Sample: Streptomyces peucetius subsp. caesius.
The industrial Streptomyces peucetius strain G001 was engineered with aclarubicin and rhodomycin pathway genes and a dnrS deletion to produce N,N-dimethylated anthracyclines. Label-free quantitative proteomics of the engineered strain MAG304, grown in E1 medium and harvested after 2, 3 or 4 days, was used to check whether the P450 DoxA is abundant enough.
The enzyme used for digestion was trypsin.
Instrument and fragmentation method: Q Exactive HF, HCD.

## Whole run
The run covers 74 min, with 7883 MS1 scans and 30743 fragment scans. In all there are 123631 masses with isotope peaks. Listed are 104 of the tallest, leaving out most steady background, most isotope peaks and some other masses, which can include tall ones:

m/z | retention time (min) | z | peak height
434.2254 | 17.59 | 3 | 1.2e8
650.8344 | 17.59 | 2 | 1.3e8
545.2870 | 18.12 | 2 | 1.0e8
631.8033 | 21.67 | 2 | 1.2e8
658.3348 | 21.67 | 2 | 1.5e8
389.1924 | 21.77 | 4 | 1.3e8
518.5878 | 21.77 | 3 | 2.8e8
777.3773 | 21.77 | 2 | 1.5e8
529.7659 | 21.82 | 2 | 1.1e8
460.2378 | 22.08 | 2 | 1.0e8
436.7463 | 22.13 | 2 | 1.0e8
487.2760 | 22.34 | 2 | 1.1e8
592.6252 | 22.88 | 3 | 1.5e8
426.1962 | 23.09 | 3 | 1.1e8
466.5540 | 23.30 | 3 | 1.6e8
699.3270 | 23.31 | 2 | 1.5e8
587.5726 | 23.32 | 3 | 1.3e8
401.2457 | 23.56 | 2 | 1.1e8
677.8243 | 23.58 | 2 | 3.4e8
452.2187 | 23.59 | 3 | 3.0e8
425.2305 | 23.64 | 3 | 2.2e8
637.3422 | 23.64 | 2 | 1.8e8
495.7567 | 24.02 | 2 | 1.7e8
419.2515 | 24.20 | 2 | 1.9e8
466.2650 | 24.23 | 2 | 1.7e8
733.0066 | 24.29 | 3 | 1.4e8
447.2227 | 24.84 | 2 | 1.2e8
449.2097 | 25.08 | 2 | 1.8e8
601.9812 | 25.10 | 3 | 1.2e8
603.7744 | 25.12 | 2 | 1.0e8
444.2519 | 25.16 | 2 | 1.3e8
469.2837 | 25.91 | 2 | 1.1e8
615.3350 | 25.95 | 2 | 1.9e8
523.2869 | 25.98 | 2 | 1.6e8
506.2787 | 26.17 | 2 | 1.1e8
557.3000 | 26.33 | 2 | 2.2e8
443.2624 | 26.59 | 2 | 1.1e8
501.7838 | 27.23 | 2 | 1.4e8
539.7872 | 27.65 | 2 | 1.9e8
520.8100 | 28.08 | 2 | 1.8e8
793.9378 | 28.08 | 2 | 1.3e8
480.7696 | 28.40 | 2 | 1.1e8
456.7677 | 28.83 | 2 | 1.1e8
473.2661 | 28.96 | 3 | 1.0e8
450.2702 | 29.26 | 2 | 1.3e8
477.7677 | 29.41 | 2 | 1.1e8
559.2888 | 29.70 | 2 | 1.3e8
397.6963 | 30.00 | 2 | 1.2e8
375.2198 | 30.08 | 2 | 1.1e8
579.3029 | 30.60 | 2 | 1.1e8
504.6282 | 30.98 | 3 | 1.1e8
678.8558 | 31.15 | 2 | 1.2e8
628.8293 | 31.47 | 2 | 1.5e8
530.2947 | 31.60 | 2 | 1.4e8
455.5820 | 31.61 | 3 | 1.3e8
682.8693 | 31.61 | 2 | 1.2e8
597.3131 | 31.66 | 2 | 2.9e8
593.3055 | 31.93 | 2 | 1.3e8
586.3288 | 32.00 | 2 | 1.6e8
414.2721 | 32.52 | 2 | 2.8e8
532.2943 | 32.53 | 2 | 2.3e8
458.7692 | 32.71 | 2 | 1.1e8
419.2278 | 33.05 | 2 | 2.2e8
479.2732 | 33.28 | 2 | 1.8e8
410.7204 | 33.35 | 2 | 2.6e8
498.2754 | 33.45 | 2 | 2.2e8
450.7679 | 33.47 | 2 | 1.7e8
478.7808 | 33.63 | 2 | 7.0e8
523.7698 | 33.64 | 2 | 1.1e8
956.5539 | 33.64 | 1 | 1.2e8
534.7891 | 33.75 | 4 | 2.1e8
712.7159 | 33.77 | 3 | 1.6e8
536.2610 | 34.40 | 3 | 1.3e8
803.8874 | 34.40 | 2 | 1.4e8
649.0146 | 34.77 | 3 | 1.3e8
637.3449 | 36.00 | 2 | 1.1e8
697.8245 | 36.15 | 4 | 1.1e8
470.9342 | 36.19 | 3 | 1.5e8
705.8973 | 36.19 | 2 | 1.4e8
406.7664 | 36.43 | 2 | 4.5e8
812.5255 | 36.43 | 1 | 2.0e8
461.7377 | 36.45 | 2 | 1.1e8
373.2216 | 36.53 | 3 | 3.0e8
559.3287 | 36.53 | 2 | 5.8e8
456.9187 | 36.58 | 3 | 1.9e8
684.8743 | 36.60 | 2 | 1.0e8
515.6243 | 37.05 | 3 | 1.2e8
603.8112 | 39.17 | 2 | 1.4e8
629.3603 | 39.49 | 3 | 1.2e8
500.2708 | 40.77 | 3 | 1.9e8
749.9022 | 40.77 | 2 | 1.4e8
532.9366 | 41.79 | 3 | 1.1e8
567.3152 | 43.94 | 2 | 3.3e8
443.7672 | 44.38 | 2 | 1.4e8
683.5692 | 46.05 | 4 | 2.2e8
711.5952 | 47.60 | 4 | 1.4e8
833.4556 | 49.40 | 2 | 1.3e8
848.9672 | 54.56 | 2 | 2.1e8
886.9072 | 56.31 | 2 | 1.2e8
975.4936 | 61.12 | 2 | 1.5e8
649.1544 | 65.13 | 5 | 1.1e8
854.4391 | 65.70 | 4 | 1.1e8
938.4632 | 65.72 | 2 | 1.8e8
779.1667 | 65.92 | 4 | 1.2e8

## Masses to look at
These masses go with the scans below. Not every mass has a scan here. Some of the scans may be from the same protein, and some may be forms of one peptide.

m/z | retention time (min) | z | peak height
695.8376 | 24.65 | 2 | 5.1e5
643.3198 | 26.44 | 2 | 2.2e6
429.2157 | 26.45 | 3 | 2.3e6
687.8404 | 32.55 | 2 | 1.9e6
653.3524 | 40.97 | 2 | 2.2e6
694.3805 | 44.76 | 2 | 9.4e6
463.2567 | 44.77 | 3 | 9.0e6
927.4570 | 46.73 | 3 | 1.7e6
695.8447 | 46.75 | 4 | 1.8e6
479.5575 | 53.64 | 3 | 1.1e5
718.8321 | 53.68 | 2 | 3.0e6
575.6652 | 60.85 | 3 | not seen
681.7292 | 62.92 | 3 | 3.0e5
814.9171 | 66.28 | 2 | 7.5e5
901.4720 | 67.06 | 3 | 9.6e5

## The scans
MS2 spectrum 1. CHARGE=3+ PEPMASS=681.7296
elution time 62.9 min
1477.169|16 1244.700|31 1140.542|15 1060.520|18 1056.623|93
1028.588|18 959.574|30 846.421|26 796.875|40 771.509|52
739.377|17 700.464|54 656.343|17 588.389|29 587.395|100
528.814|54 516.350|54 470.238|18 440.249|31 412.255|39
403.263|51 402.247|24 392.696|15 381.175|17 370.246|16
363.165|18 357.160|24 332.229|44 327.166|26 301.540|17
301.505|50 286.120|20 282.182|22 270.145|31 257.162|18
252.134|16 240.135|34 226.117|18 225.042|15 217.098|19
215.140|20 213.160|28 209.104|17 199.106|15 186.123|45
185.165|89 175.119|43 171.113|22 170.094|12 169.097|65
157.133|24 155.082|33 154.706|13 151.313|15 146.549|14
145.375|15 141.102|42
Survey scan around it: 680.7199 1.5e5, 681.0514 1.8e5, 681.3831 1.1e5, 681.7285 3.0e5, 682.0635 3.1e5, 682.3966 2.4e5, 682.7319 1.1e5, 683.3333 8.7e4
Peak annotations: y2 = 332.229; y3 = 403.263; y4 = 516.350; y5 = 587.395; y6 = 700.464; y7 = 771.509; y9 = 959.574; y10 = 1056.623; y10++ = 528.814; y12 = 1244.700; b2 = 213.160; a2 = 185.165; int PAT-H2O = 252.134; int PAT = 270.145; int LPA = 282.182; int PGM = 286.120; int PATG = 327.166; int PGMA = 357.160; int LAK[Carbamidomethyl] = 370.246; int PATGL = 440.249
Candidate: VLPATGLFSTPGMALALAK[Carbamidomethyl]K
Estimated probability: 50%
Alternatives: VLPATGLFSTPGMALALAKK[Carbamidomethyl], probability 25%
Positional isomers that this scan does not fully resolve.

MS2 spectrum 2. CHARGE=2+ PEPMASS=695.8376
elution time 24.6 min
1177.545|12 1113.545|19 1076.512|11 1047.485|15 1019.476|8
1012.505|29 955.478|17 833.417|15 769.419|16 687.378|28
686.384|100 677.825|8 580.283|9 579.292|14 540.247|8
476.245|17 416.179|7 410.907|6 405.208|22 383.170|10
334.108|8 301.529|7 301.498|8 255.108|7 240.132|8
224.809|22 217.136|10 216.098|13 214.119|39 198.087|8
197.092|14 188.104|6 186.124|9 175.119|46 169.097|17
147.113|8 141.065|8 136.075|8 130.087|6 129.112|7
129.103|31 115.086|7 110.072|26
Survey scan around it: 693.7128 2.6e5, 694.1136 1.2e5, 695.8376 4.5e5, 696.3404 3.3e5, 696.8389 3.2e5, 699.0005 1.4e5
Peak annotations: y1 = 175.119; y3 = 405.208; y4 = 476.245; y6 = 686.384; y7 = 833.417; y9 = 1019.476; y10 = 1076.512; y11 = 1177.545; b2 = 214.119; y7-CH4SO = 769.419; y9-CH4SO = 955.478; y10-CH4SO = 1012.505; y11-CH4SO = 1113.545; y11-H2O++ = 580.283; b2-NH3 = 197.092; b6-H2O = 540.247; a2 = 186.124; int NT-CO = 188.104; int NT-H2O = 198.087; int NT = 216.098; int GEM[Oxidation] = 334.108; R immonium = 129.112
Candidate: VNTGGEM[Oxidation]PLATER
Estimated probability: 99%
Alternatives: n/a
From: Putative cytochrome P450 (cyp0908, Q70AR6)

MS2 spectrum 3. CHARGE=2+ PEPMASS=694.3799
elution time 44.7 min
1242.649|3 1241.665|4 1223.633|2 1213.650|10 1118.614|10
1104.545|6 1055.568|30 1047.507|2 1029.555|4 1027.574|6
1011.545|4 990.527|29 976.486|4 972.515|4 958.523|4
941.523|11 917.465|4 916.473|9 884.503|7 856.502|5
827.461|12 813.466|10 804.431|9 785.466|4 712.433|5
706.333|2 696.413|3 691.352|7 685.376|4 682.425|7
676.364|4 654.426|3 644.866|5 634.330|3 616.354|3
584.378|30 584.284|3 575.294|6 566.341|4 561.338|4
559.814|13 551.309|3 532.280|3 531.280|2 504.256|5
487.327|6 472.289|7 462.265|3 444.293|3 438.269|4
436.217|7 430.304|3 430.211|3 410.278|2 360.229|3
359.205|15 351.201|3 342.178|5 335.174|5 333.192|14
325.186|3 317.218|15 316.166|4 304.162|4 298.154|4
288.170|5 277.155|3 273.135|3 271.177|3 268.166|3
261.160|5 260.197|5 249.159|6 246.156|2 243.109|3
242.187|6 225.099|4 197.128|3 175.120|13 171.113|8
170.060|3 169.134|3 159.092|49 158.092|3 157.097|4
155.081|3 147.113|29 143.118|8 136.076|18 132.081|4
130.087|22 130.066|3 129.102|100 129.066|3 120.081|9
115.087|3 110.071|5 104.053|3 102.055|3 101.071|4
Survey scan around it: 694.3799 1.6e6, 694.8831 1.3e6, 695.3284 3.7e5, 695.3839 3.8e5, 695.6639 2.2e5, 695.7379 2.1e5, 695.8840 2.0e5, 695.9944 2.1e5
Peak annotations: y1 = 147.113; y2 = 333.192; y4 = 504.256; y5 = 575.294; y6 = 706.333; y8 = 916.473; y9 = 1029.555; b3 = 359.205; b4 = 472.289; b6 = 682.425; b7 = 813.466; b8 = 884.503; b9 = 941.523; b10 = 1055.568; y1-H2O = 129.102; y1-NH3 = 130.087; y2-NH3 = 316.166; y3-NH3 = 430.211; b3-NH3 = 342.178; b9-H2O++ = 462.265; b11-H2O = 1223.633; a4 = 444.293; a6 = 654.426; a7 = 785.466; a8 = 856.502; a10 = 1027.574; p-H2O++ = 685.376; int AGN = 243.109; int PLMAGN = 584.284; M immonium = 104.053; W immonium = 159.092
Candidate: TTRIPLMAGNWK
Estimated probability: 99%
Alternatives: n/a

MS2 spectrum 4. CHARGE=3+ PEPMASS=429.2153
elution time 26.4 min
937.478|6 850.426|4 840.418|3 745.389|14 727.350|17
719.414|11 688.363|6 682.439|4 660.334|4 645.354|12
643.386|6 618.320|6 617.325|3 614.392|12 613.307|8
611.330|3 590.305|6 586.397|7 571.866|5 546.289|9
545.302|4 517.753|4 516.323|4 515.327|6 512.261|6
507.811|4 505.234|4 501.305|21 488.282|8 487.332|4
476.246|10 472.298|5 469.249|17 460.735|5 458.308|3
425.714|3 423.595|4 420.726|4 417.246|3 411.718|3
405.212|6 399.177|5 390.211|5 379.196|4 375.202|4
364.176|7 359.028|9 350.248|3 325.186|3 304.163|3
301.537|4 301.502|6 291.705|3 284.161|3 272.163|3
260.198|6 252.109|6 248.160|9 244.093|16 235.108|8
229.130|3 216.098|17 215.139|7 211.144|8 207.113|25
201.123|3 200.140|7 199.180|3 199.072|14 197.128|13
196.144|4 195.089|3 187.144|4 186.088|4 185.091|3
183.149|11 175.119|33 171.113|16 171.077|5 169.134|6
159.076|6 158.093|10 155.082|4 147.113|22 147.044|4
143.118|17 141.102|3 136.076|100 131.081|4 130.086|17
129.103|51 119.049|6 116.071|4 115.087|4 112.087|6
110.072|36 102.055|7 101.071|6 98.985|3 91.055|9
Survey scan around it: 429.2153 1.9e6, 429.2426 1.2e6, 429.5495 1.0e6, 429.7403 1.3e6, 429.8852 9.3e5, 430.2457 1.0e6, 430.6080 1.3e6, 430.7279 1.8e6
Peak annotations: y1 = 175.119; y2 = 304.163; y3 = 405.212; y4 = 476.246; y5 = 613.307; y6 = 727.350; y6++ = 364.176; y7 = 840.418; y7++ = 420.726; y8 = 937.478; y8++ = 469.249; b2 = 235.108; y1-NH3 = 158.093; y7-H2O++ = 411.718; y8-NH3++ = 460.735; y9-NH3++ = 517.753; a2 = 207.113; int NPL = 325.186; E immonium = 102.055; H immonium = 110.072; R-NH3 immonium = 112.087; Y immonium = 136.076
Candidate: YANPLNHATER
Estimated probability: 99%
Alternatives: n/a
From: Putative cytochrome P450 (cyp0908, Q70AR6)

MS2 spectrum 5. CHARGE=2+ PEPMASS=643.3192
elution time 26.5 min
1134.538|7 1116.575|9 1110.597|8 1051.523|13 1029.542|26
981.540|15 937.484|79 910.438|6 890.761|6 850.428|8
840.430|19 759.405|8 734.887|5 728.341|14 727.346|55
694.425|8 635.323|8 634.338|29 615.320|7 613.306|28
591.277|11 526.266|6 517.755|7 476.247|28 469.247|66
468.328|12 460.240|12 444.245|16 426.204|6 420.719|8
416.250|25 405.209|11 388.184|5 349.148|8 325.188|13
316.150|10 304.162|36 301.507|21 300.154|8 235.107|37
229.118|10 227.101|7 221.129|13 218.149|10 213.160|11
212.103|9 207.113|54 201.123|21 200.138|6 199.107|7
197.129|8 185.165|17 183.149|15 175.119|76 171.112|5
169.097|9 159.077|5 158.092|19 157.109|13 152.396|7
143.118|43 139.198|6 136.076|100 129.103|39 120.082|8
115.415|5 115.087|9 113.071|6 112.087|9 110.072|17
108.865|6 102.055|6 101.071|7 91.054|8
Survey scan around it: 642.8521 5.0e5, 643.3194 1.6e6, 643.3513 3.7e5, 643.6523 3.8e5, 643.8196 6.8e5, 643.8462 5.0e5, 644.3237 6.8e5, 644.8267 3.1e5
Same neutral mass as scan 4, at another charge and at about the same time. The peaks in common include that scan's y3, y4, y5, y6, y7, y7++, y8 and y8++.
Peak annotations: y1 = 175.119; y2 = 304.162; y3 = 405.209; y4 = 476.247; y5 = 613.306; y6 = 727.346; y7 = 840.430; y7++ = 420.719; y8 = 937.484; y8++ = 469.247; y9 = 1051.523; y9++ = 526.266; b2 = 235.107; b3 = 349.148; y1-H2O = 157.109; y1-NH3 = 158.092; y3-NH3 = 388.184; y8-H2O++ = 460.240; y9-NH3++ = 517.755; a2 = 207.113; int NP = 212.103; int NPL = 325.188; E immonium = 102.055; H immonium = 110.072; R-NH3 immonium = 112.087; Y immonium = 136.076
Candidate: YANPLNHATER
Estimated probability: 99%
Alternatives: n/a
From: Putative cytochrome P450 (cyp0908, Q70AR6)

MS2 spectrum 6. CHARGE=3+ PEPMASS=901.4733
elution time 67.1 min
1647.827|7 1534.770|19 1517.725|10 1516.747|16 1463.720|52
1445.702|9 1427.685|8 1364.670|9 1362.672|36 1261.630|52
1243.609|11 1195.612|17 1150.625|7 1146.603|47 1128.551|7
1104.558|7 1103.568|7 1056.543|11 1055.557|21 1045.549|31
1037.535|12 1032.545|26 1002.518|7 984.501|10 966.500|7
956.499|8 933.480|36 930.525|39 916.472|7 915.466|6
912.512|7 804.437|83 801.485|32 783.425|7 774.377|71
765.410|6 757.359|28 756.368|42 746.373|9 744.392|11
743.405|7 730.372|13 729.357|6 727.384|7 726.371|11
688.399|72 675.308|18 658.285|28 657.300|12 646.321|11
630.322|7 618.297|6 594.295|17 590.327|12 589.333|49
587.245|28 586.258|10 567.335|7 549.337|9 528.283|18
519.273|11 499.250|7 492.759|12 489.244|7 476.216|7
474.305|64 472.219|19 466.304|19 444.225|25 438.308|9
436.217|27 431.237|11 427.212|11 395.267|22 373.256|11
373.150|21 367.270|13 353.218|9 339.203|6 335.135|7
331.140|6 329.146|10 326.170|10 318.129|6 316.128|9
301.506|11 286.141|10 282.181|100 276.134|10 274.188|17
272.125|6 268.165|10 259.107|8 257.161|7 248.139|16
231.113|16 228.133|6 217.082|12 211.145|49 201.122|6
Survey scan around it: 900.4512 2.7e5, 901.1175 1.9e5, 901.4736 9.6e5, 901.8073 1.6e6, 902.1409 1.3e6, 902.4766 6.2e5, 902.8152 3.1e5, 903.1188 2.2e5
Peak annotations: y2 = 274.188; y3 = 373.256; y4 = 474.305; y5 = 589.333; y6 = 688.399; y7 = 801.485; y8 = 930.525; y9 = 1045.549; y10 = 1146.603; y11 = 1261.630; y12 = 1362.672; y13 = 1463.720; y14 = 1534.770; y15 = 1647.827; y17++ = 916.472; b2 = 276.134; b5 = 489.244; b7 = 675.308; b8 = 774.377; b10 = 984.501; b11 = 1055.557; y2-NH3 = 257.161; y8-H2O = 912.512; y11-H2O = 1243.609; y13-H2O = 1445.702; y14-H2O = 1516.747; y14-NH3 = 1517.725; y18-NH3++ = 956.499; b2-NH3 = 259.107; b3-NH3 = 316.128; b4-NH3 = 373.150; b5-NH3 = 472.219; b6-H2O = 586.258; b6-NH3 = 587.245; b7-H2O = 657.300; b7-NH3 = 658.285; b8-H2O = 756.368; b8-NH3 = 757.359; b10-H2O = 966.500; b11-H2O = 1037.535; b12-H2O = 1150.625; a2 = 248.139; int TV = 201.122; int PI = 211.145; int TD = 217.082; int AVP = 268.165; int GVD = 272.125; int PIA = 282.181; int VDA = 286.141; int TTD = 318.129; int GGVD = 329.146; int PIAL = 395.267; int PIALA = 466.304
Candidate: QFGGVDAVPIALATTDTDEIVDTVVR
Estimated probability: 99%
Alternatives: n/a

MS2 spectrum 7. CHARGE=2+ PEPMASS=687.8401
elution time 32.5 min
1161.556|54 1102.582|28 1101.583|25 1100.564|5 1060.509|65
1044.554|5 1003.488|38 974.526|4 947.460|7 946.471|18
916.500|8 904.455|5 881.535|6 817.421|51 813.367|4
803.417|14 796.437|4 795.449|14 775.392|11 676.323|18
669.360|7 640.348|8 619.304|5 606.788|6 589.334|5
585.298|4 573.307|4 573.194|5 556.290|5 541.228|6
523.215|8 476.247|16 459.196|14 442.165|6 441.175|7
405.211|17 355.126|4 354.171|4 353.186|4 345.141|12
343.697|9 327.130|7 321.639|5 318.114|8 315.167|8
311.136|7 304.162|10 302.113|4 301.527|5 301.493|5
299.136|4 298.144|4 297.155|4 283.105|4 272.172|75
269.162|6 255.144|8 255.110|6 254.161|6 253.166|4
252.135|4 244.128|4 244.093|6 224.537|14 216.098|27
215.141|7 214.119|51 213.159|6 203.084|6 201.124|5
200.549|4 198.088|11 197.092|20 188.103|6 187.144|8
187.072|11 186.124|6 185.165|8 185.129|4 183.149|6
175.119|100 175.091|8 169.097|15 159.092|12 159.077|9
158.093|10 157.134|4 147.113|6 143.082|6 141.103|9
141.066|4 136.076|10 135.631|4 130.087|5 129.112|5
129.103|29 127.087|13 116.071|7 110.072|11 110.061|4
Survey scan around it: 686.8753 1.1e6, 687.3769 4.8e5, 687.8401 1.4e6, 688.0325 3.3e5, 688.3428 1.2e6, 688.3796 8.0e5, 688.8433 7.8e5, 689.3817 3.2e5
Compared with scan 2, the neutral mass is about 15.99 Da lighter. The peaks in common include that scan's b2, y1, y3 and y4. Shifted by that mass: scan 2's y7 to 817.421, y9 to 1003.488, y10 to 1060.509, y11 to 1161.556.
Peak annotations: y1 = 175.119; y2 = 304.162; y3 = 405.211; y4 = 476.247; y5 = 589.334; y6++ = 343.697; y7 = 817.421; y8 = 946.471; y9 = 1003.488; y10 = 1060.509; y11 = 1161.556; b2 = 214.119; b3 = 315.167; y1-NH3 = 158.093; y6-NH3 = 669.360; b2-NH3 = 197.092; b3-H2O = 297.155; b3-NH3 = 298.144; b6-NH3 = 541.228; a2 = 186.124; int TG-H2O = 141.066; int LA-CO = 157.134; int TG = 159.077; int LA = 185.129; int GE = 187.072; int NT-CO = 188.103; int NT-H2O = 198.088; int NT = 216.098; int GGE = 244.093; int GEM = 318.114; int TGGE = 345.141; R immonium = 129.112
Candidate: VNTGGEMPLATER
Estimated probability: 99%
Alternatives: n/a
From: Putative cytochrome P450 (cyp0908, Q70AR6)

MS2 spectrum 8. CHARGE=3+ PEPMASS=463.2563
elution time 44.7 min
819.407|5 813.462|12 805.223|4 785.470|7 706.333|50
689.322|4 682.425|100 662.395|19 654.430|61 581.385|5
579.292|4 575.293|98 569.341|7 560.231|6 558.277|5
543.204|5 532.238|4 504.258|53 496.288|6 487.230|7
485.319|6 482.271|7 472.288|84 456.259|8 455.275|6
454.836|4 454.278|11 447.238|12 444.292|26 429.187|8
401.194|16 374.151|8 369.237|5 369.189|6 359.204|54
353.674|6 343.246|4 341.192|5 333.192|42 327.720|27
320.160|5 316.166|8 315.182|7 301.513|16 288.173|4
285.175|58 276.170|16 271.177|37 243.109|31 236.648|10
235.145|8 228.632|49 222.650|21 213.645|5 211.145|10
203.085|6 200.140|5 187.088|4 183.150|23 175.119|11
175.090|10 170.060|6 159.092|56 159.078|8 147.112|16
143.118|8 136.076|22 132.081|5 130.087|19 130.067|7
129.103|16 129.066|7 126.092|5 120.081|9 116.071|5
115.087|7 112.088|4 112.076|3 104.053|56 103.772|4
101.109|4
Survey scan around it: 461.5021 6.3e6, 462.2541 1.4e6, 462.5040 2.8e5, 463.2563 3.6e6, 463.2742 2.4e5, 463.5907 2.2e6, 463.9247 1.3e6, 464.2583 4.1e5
Same neutral mass as scan 3, in a different charge state and at about the same time. Recurring here: scan 3's b4, b6, b7, y1, y2, y4, y5 and y6.
Peak annotations: y1 = 147.112; y2 = 333.192; y3 = 447.238; y4 = 504.258; y5 = 575.293; y6 = 706.333; y6++ = 353.674; y7 = 819.407; b3 = 359.204; b4 = 472.288; b4++ = 236.648; b5 = 569.341; b5++ = 285.175; b6 = 682.425; b7 = 813.462; y1-H2O = 129.103; y1-NH3 = 130.087; y2-H2O = 315.182; y2-NH3 = 316.166; y4-NH3 = 487.230; b3-H2O = 341.192; b4-H2O = 454.278; b5-H2O++ = 276.170; a4 = 444.292; a6 = 654.430; a7 = 785.470; int AG = 129.066; int MA-CO = 175.090; int IP-CO = 183.150; int MA = 203.085; int IP = 211.145; int AGN = 243.109; int MAGN = 374.151; int AGNW = 429.187; K immonium = 101.109; M immonium = 104.053; R-NH3 immonium = 112.088; W immonium = 159.092
Candidate: TTRIPLMAGNWK
Estimated probability: 99%
Alternatives: n/a

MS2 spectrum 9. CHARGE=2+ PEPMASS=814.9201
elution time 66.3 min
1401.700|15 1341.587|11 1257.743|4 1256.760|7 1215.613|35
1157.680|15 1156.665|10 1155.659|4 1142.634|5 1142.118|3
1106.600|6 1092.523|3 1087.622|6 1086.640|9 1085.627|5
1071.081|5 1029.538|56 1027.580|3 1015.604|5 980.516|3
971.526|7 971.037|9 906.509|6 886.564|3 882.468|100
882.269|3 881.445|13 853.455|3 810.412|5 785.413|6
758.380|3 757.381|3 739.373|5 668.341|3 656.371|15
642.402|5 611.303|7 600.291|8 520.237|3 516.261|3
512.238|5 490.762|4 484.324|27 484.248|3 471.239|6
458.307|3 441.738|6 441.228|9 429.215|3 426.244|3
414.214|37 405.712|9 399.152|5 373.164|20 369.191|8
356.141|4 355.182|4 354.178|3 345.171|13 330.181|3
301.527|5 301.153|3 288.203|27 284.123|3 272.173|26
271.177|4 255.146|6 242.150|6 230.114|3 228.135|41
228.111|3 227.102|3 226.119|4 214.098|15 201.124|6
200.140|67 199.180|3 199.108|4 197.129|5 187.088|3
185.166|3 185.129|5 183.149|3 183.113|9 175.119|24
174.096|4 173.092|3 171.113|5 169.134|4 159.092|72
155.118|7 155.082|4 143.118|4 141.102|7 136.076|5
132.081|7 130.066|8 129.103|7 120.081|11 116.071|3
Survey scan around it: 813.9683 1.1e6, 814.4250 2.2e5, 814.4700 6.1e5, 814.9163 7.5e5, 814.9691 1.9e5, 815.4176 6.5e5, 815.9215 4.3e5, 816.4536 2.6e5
Peak annotations: y1 = 175.119; y2 = 272.173; y4 = 484.324; y6 = 656.371; y7 = 785.413; y8 = 882.468; y8++ = 441.738; y9 = 1029.538; y10 = 1215.613; y11 = 1401.700; b2 = 228.135; b3 = 414.214; b4 = 600.291; y2-NH3 = 255.146; a2 = 200.140; int VP-CO = 169.134; int VP = 197.129; int PE-CO = 199.108; int PE = 227.102; int PEG = 284.123; int WW-CO = 345.171; int WW = 373.164; int PEGD = 399.152; int PEGDL = 512.238; int WWF = 520.237; int PEGDLV = 611.303; F immonium = 120.081; W immonium = 159.092
Candidate: NIWWFPEGDLVPR
Estimated probability: 99%
Alternatives: n/a

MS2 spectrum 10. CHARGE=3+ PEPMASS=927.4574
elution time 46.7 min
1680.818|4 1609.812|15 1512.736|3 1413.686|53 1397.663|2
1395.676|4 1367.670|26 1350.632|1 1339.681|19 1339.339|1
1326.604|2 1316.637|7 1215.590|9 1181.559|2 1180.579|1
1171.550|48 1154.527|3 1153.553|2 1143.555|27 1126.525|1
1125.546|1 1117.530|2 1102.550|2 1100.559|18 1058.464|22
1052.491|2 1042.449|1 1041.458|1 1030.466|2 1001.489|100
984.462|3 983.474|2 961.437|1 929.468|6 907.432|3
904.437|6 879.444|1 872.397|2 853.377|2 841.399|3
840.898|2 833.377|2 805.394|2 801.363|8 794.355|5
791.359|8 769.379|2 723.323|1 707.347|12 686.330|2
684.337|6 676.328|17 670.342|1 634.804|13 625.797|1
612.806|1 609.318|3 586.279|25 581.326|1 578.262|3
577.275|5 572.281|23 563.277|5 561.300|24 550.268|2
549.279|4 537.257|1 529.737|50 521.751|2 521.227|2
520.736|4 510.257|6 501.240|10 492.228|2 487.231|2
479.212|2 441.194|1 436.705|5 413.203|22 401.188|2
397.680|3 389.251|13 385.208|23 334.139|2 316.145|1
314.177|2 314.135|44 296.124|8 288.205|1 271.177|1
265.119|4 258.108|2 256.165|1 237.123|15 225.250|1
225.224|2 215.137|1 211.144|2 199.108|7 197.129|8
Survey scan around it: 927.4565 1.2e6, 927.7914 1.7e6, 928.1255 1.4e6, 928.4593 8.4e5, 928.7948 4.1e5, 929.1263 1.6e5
Peak annotations: y2 = 288.205; y3 = 389.251; y5 = 561.300; y6 = 676.328; y7 = 791.359; y8 = 904.437; y9 = 1001.489; y10 = 1100.559; y11 = 1215.590; y12 = 1316.637; y13 = 1413.686; y13++ = 707.347; y14 = 1512.736; y15 = 1609.812; b2 = 265.119; b5 = 549.279; b6 = 686.330; b7 = 801.363; b7++ = 401.188; b8 = 872.397; b8++ = 436.705; b10 = 1058.464; b10++ = 529.737; b11 = 1171.550; b11++ = 586.279; b12++ = 634.804; b13 = 1367.670; b13++ = 684.337; b16 = 1680.818; b16++ = 840.898; y2-NH3 = 271.177; y9-H2O = 983.474; y9-NH3 = 984.462; y13-H2O = 1395.676; b9-H2O++ = 492.228; b10-H2O++ = 520.736; b10-NH3++ = 521.227; b11-H2O = 1153.553; b11-NH3 = 1154.527; b11-H2O++ = 577.275; b12-H2O++ = 625.797; b13-NH3 = 1350.632; a2 = 237.123; a10 = 1030.466; a11 = 1143.555; a13 = 1339.681; int PV = 197.129; int PT = 199.108; int IP = 211.144; int TI = 215.137; int AEG = 258.108; int PTD-H2O = 296.124; int PTD = 314.135; int VPTD = 413.203; int PVPTD = 510.257; b16++ iso1 = 841.399
Candidate: TYAGRHDAEGIPVPTDVPLDDGDTIR
Estimated probability: 98%
Alternatives: n/a

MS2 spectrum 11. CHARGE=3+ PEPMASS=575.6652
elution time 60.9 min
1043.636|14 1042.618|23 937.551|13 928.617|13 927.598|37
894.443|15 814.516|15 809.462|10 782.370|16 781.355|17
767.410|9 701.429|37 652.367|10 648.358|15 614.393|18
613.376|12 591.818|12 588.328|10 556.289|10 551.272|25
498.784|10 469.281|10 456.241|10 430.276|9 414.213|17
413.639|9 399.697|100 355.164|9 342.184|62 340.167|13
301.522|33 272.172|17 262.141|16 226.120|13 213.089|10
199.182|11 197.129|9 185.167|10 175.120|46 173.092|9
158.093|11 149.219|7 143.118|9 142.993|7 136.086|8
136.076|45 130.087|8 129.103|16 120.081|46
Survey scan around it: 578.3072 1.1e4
Peak annotations: y1 = 175.120; y4 = 430.276; y6 = 614.393; y7 = 701.429; y8 = 814.516; y9 = 927.598; y10 = 1042.618; b6++ = 342.184; b7++ = 399.697; b8++ = 456.241; b10++ = 556.289; b11++ = 591.818; b12++ = 648.358; y1-NH3 = 158.093; b7-NH3 = 781.355; b8-NH3 = 894.443; b15-NH3++ = 767.410
Candidate: RRSPADDLLSALIAAR
Estimated probability: 99%
Alternatives: n/a
From: Putative cytochrome P450 (cyp0908, Q70AR6)

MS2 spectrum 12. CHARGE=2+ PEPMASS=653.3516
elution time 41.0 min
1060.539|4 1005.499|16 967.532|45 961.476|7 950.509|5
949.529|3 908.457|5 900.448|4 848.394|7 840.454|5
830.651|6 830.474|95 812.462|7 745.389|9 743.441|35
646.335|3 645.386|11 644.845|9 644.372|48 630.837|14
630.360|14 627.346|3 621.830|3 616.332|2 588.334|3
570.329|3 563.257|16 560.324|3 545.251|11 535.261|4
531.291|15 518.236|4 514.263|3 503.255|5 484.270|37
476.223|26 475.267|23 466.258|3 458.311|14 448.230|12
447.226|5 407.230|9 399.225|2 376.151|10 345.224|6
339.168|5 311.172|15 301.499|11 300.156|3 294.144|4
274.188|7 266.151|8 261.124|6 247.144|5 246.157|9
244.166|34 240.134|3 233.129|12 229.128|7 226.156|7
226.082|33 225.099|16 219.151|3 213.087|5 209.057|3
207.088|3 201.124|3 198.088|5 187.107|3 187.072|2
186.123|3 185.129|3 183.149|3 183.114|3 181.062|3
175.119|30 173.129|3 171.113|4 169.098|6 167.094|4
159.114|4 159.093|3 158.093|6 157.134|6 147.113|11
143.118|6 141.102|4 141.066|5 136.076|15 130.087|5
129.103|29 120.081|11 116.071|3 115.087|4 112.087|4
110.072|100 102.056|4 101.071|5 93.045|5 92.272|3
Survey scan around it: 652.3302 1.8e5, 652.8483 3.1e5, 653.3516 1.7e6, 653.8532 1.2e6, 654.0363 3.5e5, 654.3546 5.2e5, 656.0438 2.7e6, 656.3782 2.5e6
Peak annotations: no ion series assigned
Candidate: no peptide assigned

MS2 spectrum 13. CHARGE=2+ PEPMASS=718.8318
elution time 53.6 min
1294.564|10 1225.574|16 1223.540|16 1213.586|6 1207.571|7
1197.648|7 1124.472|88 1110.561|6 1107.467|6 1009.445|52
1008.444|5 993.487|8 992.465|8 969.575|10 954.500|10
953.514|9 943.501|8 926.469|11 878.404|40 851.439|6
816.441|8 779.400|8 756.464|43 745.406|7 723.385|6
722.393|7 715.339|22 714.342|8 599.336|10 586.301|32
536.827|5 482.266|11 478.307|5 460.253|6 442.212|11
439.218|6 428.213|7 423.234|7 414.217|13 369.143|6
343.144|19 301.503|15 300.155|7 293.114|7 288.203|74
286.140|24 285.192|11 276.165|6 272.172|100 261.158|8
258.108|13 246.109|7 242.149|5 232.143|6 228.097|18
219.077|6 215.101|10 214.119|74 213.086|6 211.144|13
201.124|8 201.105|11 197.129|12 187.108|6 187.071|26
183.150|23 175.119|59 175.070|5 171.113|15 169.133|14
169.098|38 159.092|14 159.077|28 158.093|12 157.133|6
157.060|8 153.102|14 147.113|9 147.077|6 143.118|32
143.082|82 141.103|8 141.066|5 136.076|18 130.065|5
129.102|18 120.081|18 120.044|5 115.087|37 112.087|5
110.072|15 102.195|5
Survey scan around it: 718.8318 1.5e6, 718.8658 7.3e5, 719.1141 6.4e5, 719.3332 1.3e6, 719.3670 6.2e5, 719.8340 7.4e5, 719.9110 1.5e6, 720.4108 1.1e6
Peak annotations: y1 = 175.119; y2 = 276.165; y3 = 423.234; y4 = 586.301; y5 = 715.339; y6 = 878.404; y7 = 1009.445; y8 = 1124.472; y9 = 1223.540; y10 = 1294.564; b2 = 143.082; b3 = 214.119; b5 = 428.213; y1-NH3 = 158.093; a2 = 115.087; int AAV = 242.149; int AVD = 286.140; R-NH3 immonium = 112.087; F immonium = 120.081; Y immonium = 136.076
Candidate: AAAVDMYEYFTR
Estimated probability: 99%
Alternatives: n/a
From: Putative cytochrome P450 (cyp0908, Q70AR6)

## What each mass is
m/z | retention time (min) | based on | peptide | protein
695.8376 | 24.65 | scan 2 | VNTGGEM[Oxidation]PLATER | Putative cytochrome P450 (Q70AR6)
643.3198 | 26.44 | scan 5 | YANPLNHATER | Putative cytochrome P450 (Q70AR6)
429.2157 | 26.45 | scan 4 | YANPLNHATER | Putative cytochrome P450 (Q70AR6)
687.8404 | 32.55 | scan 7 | VNTGGEMPLATER | Putative cytochrome P450 (Q70AR6)
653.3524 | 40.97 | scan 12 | no label | -
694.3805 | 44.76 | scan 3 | TTRIPLMAGNWK | -
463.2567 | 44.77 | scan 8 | TTRIPLMAGNWK | -
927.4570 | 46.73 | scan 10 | TYAGRHDAEGIPVPTDVPLDDGDTIR | -
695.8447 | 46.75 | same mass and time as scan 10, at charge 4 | TYAGRHDAEGIPVPTDVPLDDGDTIR | -
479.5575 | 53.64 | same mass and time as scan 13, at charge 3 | AAAVDMYEYFTR | Putative cytochrome P450 (Q70AR6)
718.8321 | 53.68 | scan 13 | AAAVDMYEYFTR | Putative cytochrome P450 (Q70AR6)
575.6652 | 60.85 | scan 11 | RRSPADDLLSALIAAR | Putative cytochrome P450 (Q70AR6)
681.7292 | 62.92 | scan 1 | VLPATGLFSTPGMALALAK[Carbamidomethyl]K (only a guess) | -
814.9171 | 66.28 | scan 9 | NIWWFPEGDLVPR | -
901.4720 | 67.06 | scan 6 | QFGGVDAVPIALATTDTDEIVDTVVR | -

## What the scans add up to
- Scans 2, 4, 5, 7, 11 and 13: 4 peptides of Putative cytochrome P450 (cyp0908, Q70AR6). These scans cover residues 2-14, 190-201, 207-222 and 286-296 of its 441 residues.